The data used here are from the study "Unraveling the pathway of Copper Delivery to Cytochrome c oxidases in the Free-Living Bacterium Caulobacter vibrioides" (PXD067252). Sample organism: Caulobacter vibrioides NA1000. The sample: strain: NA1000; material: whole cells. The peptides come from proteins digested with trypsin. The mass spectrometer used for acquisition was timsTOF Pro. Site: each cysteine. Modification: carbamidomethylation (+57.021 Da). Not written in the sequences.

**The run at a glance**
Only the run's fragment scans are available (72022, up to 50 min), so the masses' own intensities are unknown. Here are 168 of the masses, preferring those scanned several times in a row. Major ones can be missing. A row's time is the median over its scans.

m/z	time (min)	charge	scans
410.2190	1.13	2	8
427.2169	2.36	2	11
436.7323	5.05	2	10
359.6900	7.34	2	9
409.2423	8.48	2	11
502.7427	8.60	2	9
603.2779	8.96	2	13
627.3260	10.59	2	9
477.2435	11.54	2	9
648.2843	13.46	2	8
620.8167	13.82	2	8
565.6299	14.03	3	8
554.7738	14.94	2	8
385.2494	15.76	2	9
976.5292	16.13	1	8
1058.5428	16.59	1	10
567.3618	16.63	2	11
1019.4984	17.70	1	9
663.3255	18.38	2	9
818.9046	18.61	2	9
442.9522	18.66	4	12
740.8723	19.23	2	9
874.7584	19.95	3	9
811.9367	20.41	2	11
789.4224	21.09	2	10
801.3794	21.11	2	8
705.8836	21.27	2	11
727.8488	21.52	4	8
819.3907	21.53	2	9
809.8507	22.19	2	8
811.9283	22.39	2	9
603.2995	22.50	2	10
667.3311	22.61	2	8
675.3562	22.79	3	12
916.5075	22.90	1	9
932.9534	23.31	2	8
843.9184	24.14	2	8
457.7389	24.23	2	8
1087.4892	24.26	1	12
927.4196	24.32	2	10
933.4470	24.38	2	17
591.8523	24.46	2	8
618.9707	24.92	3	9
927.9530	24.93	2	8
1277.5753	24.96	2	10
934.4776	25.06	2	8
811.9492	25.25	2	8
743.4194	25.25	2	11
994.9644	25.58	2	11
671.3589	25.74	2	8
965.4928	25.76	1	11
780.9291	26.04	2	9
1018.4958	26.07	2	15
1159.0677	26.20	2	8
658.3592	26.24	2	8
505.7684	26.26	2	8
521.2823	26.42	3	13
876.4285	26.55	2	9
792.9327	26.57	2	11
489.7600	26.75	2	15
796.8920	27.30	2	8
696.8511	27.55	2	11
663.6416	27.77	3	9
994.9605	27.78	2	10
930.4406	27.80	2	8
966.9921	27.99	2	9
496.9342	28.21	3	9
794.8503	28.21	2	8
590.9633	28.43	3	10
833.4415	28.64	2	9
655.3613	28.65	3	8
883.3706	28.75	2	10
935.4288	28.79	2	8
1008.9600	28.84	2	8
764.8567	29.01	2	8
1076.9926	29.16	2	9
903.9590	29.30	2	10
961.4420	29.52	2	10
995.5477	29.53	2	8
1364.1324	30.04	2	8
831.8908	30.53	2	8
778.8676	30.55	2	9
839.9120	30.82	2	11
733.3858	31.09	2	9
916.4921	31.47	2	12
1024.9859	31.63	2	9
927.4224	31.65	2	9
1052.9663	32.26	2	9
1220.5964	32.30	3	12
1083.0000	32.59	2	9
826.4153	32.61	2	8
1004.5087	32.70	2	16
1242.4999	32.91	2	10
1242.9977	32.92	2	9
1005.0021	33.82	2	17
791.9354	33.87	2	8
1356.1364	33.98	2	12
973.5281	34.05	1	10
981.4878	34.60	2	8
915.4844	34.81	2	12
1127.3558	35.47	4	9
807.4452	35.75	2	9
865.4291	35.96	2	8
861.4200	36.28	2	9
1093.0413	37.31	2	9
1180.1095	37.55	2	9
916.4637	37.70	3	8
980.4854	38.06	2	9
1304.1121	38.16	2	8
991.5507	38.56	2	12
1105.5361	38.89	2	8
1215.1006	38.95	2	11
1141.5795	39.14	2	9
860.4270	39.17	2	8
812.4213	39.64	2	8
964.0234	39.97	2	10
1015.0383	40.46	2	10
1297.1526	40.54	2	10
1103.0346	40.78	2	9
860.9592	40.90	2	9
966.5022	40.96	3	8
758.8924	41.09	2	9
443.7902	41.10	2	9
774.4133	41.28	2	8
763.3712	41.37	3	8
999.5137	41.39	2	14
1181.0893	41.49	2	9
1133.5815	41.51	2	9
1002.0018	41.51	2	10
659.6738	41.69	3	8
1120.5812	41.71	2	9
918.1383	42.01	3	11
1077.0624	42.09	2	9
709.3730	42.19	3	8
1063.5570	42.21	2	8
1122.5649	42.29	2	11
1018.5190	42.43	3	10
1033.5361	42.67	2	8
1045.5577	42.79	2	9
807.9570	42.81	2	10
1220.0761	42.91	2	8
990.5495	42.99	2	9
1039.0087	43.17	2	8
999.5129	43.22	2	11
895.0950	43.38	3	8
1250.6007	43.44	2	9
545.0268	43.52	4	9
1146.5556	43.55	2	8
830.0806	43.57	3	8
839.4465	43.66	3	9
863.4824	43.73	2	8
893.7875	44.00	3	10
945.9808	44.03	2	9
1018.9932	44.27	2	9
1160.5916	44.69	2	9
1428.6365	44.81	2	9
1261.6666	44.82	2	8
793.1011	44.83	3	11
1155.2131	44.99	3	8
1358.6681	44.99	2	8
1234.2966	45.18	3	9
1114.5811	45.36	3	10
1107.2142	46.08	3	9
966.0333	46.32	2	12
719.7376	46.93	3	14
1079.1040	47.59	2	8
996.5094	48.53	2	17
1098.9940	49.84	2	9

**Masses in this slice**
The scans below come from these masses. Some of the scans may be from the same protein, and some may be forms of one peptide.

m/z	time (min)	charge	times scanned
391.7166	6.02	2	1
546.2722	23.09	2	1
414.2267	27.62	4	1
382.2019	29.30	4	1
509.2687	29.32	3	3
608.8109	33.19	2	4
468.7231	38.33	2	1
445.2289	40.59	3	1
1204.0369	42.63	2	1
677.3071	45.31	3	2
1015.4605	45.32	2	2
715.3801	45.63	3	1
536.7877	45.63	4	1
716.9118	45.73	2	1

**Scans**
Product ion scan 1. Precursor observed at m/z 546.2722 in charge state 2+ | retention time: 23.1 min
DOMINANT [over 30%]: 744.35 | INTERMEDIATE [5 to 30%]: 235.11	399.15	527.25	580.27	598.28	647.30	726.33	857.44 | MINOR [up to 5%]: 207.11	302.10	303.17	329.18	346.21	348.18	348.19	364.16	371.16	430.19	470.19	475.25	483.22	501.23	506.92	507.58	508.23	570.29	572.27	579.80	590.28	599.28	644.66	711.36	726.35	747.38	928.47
Rank 1: YALPGDEKAQ
Confidence in the match: very high
Assigned peaks: 744.35 y7, 647.30 y6, 527.25 internal PGDEK, 857.44 y8, 598.28 internal PGDEKA, 235.11 b2, 399.15 internal PGDE, 475.25 y4, 590.28 y5, 599.28 b6-18, 346.21 y3, 207.11 a2, 726.35 y7-18, 348.19 b3, 329.18 y3-17, 928.47 y9, 302.10 internal GDE, 364.16 y7-17^2+, 572.27 y5-18

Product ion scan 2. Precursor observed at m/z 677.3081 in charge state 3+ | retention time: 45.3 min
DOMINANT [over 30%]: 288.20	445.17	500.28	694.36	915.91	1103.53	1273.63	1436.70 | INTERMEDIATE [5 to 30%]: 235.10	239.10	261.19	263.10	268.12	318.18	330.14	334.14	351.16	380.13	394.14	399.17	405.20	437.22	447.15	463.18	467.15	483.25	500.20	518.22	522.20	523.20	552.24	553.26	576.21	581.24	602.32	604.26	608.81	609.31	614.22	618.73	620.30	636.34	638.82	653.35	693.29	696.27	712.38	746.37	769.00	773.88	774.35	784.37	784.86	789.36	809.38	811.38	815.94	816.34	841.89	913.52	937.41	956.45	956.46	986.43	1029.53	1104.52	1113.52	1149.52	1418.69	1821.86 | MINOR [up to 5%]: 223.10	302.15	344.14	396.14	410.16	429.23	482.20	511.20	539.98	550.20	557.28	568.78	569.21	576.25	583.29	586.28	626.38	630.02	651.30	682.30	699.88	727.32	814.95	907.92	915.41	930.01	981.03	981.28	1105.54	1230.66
Rank 1: EAFDMYGIFFDGHPDLR
Confidence in the match: very high
Assigned peaks: 500.28 y4, 1103.53 y9, 1273.63 y11, 1436.70 y12, 445.17 b4-18, 288.20 y2, 694.36 y6, 841.89 y14^2+, 809.38 y7, 784.37 y13^2+, 330.14 b3-18, 318.18 internal GIF, 405.20 y7^2+, 576.21 b5-18, 956.46 y8, 463.18 b4, 608.81 y10^2+, 1418.69 y12-18, 334.14 internal AFD, 263.10 internal FD, 394.14 internal FDM, 620.30 y5-17, 483.25 y4-17, 915.41 y15^2+

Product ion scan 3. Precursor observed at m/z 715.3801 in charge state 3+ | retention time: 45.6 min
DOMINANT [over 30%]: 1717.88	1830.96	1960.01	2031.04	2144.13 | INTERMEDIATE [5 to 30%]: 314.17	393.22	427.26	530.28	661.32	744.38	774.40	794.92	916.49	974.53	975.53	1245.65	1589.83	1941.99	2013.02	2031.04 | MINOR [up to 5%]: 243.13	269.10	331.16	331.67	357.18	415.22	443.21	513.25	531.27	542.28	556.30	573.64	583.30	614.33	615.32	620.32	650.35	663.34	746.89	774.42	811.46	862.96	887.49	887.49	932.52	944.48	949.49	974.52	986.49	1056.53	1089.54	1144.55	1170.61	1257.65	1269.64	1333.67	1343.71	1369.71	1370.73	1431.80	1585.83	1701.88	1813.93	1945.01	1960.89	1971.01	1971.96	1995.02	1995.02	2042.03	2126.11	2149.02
Rank 1: IAEIEVRPFDSLLMHFAR
Confidence in the match: very high
Assigned peaks: 2031.04 y17, 1960.01 y16, 2144.13 precursor, 1830.96 y15, 1717.88 y14, 661.32 y5, 314.17 b3, 1941.99 y16-18, 530.28 y4, 774.40 y6, 2013.02 y17-18, 794.92 y13^2+, 393.22 y3, 427.26 b4, 1257.65 b11, 974.52 y8, 1170.61 b10, 1333.67 y11, 556.30 b5, 513.25 y4-17, 1370.73 b12, 443.21 internal AEIE, 887.49 y7, 620.32 b11-18^2+, 811.46 b7, 1813.93 y15-17

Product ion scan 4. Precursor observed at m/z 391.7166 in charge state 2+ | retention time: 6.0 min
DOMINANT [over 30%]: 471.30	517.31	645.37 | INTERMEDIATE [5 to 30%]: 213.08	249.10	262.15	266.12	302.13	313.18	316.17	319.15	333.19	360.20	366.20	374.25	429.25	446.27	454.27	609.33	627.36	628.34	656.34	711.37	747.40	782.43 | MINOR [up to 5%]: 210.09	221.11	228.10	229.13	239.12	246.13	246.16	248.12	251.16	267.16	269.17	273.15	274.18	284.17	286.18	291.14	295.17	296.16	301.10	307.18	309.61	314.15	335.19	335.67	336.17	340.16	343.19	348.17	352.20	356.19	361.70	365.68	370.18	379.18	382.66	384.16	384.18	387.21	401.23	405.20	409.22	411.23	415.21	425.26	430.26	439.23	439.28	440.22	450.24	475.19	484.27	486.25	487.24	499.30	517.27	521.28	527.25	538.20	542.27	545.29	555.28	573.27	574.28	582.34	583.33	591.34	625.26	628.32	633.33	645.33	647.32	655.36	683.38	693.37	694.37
Rank 1: HQAIASR
Confidence in the match: very high
Assigned peaks: 517.31 y5, 645.37 y6, 446.27 y4, 249.10 b2-17, 627.36 y6-18, 266.12 b2, 316.17 y3-17, 782.43 precursor, 313.18 internal QAI, 628.34 y6-17, 333.19 y3, 262.15 y2, 429.25 y4-17, 319.15 b3-18, 499.30 y5-18, 343.19 internal AIAS, 248.12 b2-18, 521.28 b5, 450.24 b4

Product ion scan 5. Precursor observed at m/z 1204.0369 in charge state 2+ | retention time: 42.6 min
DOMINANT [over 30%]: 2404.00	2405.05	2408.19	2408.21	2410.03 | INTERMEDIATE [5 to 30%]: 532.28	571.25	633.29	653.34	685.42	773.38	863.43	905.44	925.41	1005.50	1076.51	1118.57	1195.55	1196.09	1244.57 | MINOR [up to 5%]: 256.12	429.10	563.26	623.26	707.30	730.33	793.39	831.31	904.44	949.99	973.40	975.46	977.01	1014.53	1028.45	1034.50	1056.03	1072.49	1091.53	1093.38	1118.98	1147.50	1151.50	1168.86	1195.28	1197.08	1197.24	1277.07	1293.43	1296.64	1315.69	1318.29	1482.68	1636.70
Rank 1: AVADFEYEFQMTAMNQQLDR
Confidence in the match: high
Assigned peaks: 773.38 y6, 633.29 b6, 1076.51 y9, 1118.98 y18^2+, 975.46 y8, 904.44 y7, 1482.68 y12

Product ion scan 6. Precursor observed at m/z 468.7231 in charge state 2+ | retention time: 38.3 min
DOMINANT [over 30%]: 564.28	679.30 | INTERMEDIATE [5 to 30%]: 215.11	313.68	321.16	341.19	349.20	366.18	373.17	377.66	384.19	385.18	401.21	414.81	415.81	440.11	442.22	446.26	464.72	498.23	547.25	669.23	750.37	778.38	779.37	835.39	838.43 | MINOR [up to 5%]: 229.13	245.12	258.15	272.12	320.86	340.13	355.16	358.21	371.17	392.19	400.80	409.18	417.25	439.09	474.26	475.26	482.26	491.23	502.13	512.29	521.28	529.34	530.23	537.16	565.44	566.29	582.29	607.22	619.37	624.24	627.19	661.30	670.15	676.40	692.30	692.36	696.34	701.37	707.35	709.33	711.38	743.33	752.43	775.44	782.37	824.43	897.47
Rank 1: TGVDYPER
Confidence in the match: very high
Assigned peaks: 679.30 y5, 564.28 y4, 401.21 y3, 835.39 y7, 384.19 y3-17, 778.38 y6, 373.17 b4, 547.25 y4-17, 272.12 internal GVD, 258.15 b3, 355.16 b4-18, 661.30 y5-18

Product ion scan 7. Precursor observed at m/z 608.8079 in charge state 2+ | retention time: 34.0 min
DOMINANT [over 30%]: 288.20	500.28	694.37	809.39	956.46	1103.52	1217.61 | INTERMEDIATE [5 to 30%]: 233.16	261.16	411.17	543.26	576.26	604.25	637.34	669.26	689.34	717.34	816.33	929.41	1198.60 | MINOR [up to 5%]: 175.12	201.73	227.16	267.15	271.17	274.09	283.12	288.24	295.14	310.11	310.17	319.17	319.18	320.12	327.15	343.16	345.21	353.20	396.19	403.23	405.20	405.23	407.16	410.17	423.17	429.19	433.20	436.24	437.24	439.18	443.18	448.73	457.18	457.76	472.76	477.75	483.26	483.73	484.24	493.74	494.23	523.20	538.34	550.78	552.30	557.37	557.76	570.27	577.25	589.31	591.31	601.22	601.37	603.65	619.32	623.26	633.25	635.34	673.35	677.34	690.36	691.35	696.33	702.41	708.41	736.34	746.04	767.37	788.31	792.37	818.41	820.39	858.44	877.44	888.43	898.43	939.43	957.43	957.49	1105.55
Compared with scan 2, this peptide measures about 813.30 Da lighter. The peaks in common include scan 2's y2, y4, y6, y7, y7^2+, y8 and y9.
Rank 1: IFFDGHPDLR
Confidence in the match: very high
Assigned peaks: 956.46 y8, 500.28 y4, 1103.52 y9, 694.37 y6, 809.39 y7, 288.20 y2, 261.16 b2, 929.41 b8, 689.34 a6, 637.34 y5, 233.16 a2, 717.34 b6, 543.26 y9-18^2+, 483.26 y4-17, 457.18 internal FDGH, 403.23 y3, 405.20 y7^2+, 939.43 y8-17, 677.34 y6-17, 410.17 internal FFD, 319.17 y5^2+, 310.11 internal DGH, 407.16 internal DGHP, 175.12 y1, 792.37 y7-17, 396.19 y7-18^2+, 310.17 y5-18^2+, 320.12 internal FDG

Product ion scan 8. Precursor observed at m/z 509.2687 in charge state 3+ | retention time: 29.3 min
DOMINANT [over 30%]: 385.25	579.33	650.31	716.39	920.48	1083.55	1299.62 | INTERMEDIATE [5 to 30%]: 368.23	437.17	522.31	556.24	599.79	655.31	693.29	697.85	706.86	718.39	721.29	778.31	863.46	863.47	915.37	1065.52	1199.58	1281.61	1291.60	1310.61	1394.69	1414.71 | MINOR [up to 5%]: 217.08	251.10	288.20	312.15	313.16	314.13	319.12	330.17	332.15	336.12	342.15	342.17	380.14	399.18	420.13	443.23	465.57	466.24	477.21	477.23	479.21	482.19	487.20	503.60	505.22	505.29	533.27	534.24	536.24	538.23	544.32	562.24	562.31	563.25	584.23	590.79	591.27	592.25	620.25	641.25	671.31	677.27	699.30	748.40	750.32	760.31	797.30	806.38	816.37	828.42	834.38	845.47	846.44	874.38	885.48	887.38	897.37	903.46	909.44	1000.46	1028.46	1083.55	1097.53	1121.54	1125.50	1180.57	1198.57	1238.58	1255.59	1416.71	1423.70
Rank 1: ILTDYGFHGHPLR
Confidence in the match: very high
Assigned peaks: 1299.62 y11, 579.33 y5, 1083.55 y9, 716.39 y6, 650.31 y11^2+, 385.25 y3, 920.48 y8, 522.31 y4, 599.79 y10^2+, 1394.69 y12-18, 1281.61 y11-18, 706.86 y12^2+, 863.46 y7, 697.85 y12-18^2+, 368.23 y3-17, 437.17 internal TDYG, 505.22 internal YGFH, 342.15 internal GFH, 479.21 internal FHGH, 336.12 internal DYG, 288.20 y2, 1180.57 y10-18, 1238.58 b11, 591.27 y10-17^2+, 330.17 internal LTD, 399.18 internal GFHG, 380.14 internal TDY, 332.15 internal HGH, 312.15 internal LTD-18, 903.46 y8-17, 505.29 y4-17, 1198.57 y10, 562.31 y5-17, 846.44 y7-17, 217.08 internal TD, 590.79 y10-18^2+

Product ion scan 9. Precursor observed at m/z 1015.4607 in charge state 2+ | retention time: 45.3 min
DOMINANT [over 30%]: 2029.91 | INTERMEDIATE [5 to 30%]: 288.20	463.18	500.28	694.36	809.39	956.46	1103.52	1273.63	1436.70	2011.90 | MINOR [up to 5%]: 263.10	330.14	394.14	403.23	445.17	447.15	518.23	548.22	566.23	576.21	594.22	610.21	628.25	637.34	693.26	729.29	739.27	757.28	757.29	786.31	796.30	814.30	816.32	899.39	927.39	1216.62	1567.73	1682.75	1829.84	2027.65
The same neutral mass as scan 2, at another charge and at about the same time. The peaks in common include scan 2's y2, y4, y6, y7, y8, y9, y11 and y12.
Rank 1: EAFDMYGIFFDGHPDLR
Confidence in the match: very high
Assigned peaks: 2029.91 precursor, 500.28 y4, 694.36 y6, 1103.52 y9, 288.20 y2, 1273.63 y11, 956.46 y8, 809.39 y7, 463.18 b4, 1436.70 y12, 445.17 b4-18, 927.39 b8, 594.22 b5, 1567.73 y13, 1829.84 y15, 637.34 y5, 814.30 b7, 566.23 a5, 394.14 internal FDM, 576.21 b5-18, 757.29 b6, 899.39 a8, 263.10 internal FD, 729.29 a6, 403.23 y3, 739.27 b6-18, 330.14 b3-18, 1216.62 y10, 786.31 a7, 1682.75 y14, 796.30 b7-18

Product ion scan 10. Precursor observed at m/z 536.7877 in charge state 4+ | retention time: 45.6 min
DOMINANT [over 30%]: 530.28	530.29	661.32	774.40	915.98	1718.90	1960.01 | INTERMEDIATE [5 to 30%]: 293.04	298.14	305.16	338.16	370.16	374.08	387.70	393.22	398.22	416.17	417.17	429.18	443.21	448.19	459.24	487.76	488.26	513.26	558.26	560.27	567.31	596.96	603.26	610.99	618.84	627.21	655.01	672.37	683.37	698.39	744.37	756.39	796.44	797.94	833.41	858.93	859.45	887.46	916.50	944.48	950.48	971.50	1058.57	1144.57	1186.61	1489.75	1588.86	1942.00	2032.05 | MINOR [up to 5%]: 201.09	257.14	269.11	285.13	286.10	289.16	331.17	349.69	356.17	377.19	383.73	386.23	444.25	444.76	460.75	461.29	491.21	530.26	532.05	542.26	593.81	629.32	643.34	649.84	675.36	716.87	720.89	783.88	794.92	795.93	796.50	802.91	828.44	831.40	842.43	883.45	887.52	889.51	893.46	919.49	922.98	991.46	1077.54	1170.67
Same neutral mass as scan 3, at another charge and at about the same time. The peaks in common include that scan's y3, y4, y5, y6, y13^2+ and y16.
Rank 1: IAEIEVRPFDSLLMHFAR
Confidence in the match: very high
Assigned peaks: 661.32 y5, 1960.01 y16, 530.28 y4, 774.40 y6, 915.98 y15^2+, 1942.00 y16-18, 1588.86 y13, 488.26 y8^2+ 13C, 859.45 y14^2+, 487.76 y8^2+, 393.22 y3, 387.70 y6^2+, 1489.75 y12, 513.26 y4-17, 416.17 internal MHF, 443.21 internal AEIE, 610.99 y15^3+, 971.50 y16-18^2+, 560.27 internal PFDSL, 331.17 y5^2+, 444.76 y7^2+ 13C, 444.25 y7^2+, 356.17 internal HFA, 629.32 b11^2+, 201.09 internal AE, 794.92 y13^2+

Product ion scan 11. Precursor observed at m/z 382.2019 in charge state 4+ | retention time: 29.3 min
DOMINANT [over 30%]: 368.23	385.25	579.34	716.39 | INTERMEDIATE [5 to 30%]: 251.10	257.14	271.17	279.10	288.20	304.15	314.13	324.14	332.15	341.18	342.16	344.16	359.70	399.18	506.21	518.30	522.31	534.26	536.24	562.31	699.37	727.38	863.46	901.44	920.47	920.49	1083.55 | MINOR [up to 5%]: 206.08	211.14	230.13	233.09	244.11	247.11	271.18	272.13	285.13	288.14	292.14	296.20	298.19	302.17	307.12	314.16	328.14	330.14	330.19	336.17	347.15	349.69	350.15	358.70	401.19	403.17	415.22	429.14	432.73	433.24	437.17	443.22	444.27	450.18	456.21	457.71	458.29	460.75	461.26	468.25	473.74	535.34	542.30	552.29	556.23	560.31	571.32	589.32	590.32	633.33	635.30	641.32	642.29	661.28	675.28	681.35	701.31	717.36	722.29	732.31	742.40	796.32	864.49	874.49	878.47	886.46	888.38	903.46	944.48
The same neutral mass as scan 8, at another charge and at about the same time. Recurring here: scan 8's y2, y3, y4, y5, y6, y7, y8 and y9.
Rank 1: ILTDYGFHGHPLR
Confidence in the match: very high
Assigned peaks: 579.34 y5, 385.25 y3, 716.39 y6, 368.23 y3-17, 251.10 internal DY-28, 522.31 y4, 1083.55 y9, 332.15 internal HGH, 562.31 y5-17, 257.14 internal FH-28, 399.18 internal GFHG, 863.46 y7, 920.49 y8, 279.10 internal DY, 699.37 y6-17, 288.20 y2, 211.14 internal PL, 271.18 y2-17, 437.17 internal TDYG, 285.13 internal FH, 358.70 y6^2+, 641.32 y11-18^2+, 460.75 y8^2+, 903.46 y8-17, 292.14 internal GHP

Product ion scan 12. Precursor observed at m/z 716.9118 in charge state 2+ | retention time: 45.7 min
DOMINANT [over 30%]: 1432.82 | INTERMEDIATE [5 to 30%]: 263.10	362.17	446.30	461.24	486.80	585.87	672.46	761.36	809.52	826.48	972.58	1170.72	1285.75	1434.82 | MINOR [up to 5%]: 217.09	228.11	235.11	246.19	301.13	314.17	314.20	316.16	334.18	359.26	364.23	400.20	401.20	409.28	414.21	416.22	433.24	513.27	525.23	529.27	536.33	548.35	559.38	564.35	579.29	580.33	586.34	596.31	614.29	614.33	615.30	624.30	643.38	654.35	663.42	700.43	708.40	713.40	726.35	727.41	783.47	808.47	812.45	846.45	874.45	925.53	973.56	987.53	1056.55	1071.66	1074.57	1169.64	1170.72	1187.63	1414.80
Rank 1: FDVVYHLLSLVK
Confidence in the match: very high
Assigned peaks: 1432.82 precursor, 362.17 b3, 809.52 y7, 1170.72 y10, 972.58 y8, 1285.75 y11, 263.10 b2, 461.24 b4, 672.46 y6, 585.87 y10^2+, 446.30 y4, 761.36 b6, 486.80 y8^2+, 643.38 y11^2+, 559.38 y5, 536.33 y9^2+, 874.45 b7, 414.21 internal YHL, 708.40 precursor-17^2+, 334.18 a3, 1169.64 b10-18, 987.53 b8, 364.23 internal HLL, 1071.66 y9, 314.17 internal DVV, 433.24 a4, 359.26 y3, 624.30 b5, 846.45 a7, 1074.57 b9, 235.11 a2, 1056.55 b9-18, 1187.63 b10, 301.13 internal YH, 400.20 internal VYH

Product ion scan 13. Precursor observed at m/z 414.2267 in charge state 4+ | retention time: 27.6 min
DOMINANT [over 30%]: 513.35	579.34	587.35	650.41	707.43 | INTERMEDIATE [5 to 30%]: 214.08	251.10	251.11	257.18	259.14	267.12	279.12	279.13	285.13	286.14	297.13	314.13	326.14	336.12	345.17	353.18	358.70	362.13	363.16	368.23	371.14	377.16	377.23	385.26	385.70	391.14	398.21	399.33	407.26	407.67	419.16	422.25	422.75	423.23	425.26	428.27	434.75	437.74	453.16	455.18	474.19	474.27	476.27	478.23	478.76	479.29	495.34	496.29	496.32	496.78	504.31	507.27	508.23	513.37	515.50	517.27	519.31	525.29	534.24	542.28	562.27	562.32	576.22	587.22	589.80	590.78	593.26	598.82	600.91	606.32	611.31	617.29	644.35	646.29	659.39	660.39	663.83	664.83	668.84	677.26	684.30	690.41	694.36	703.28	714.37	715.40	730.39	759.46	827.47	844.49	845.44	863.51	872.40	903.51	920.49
Against scan 8, this peptide measures about 128.09 Da heavier. Shifted by that mass, divided by the ion's charge: scan 8's y3 to 513.35 (y4 here), y4 to 650.41 (y5 here), y5 to 707.43 (y6 here), y6 to 844.49 (y7 here), y10^2+ to 663.83 (y11^2+ here).
Rank 1: ILTDYGFHGHPLRK
Confidence in the match: very high
Assigned peaks: 707.43 y6, 513.35 y4, 650.41 y5, 422.75 y7^2+, 844.49 y7, 496.32 y4-17, 827.47 y7-17, 606.32 b5, 336.12 internal DYG, 562.27 b10-18^2+, 690.41 y6-17, 496.29 y8^2+, 714.37 y12^2+, 257.18 y4^2+, 495.34 y4-18, 663.83 y11^2+

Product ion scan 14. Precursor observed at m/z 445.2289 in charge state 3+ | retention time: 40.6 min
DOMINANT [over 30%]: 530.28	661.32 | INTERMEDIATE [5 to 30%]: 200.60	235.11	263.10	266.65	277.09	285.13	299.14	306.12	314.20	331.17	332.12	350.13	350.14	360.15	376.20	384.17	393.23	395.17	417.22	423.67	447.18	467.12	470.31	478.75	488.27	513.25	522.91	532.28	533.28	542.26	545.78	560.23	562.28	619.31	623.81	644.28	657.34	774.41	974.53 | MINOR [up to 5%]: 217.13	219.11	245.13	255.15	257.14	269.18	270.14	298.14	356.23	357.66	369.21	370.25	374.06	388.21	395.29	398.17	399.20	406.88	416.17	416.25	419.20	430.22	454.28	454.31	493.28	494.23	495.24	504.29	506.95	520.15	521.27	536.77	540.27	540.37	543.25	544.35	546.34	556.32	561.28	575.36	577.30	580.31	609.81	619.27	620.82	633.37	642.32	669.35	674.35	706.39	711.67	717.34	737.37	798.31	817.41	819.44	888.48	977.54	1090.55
Relative to scan 3, this peptide measures about 810.45 Da lighter. Recurring here: scan 3's y3, y4, y5, y6 and y8. Moved by the same mass: scan 3's b10 to 360.15 (b3 here).
Rank 1: PFDSLLMHFAR
Confidence in the match: very high
Assigned peaks: 661.32 y5, 530.28 y4, 774.41 y6, 393.23 y3, 513.25 y4-17, 285.13 internal HF, 447.18 b4, 478.75 y8-18^2+, 331.17 y5^2+, 360.15 b3, 974.53 y8, 644.28 y5-17, 542.26 b5-18, 376.20 y3-17, 536.77 y9-17^2+, 416.17 internal MHF, 609.81 y10-18^2+, 217.13 a2, 245.13 b2

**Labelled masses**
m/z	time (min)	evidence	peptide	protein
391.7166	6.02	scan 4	HQAIASR	coaD
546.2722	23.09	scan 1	YALPGDEKAQ	nuoC
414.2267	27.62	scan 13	ILTDYGFHGHPLRK	nuoC
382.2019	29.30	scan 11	ILTDYGFHGHPLR	nuoC
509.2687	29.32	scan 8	ILTDYGFHGHPLR	nuoC
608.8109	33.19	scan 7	IFFDGHPDLR	nuoC
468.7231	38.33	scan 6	TGVDYPER	nuoC
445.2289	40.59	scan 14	PFDSLLMHFAR	coaD
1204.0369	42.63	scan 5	AVADFEYEFQMTAMNQQLDR	coaD
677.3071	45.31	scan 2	EAFDMYGIFFDGHPDLR	nuoC
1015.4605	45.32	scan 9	EAFDMYGIFFDGHPDLR	nuoC
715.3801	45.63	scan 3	IAEIEVRPFDSLLMHFAR	coaD
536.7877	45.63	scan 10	IAEIEVRPFDSLLMHFAR	coaD
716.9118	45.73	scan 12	FDVVYHLLSLVK	nuoC

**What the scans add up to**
- Scans 1, 2, 6, 7, 8, 9, 11, 12 and 13: 7 peptides of NADH-quinone oxidoreductase subunit C (nuoC, Q9A6X2). These scans cover residues 60-67, 71-82, 114-130, 132-145 and 188-197 of its 197 residues.
- Scans 3, 4, 5, 10 and 14: 4 peptides of Phosphopantetheine adenylyltransferase (coaD, B8GVE7). These scans cover residues 64-81, 94-113 and 126-132 of its 163 residues.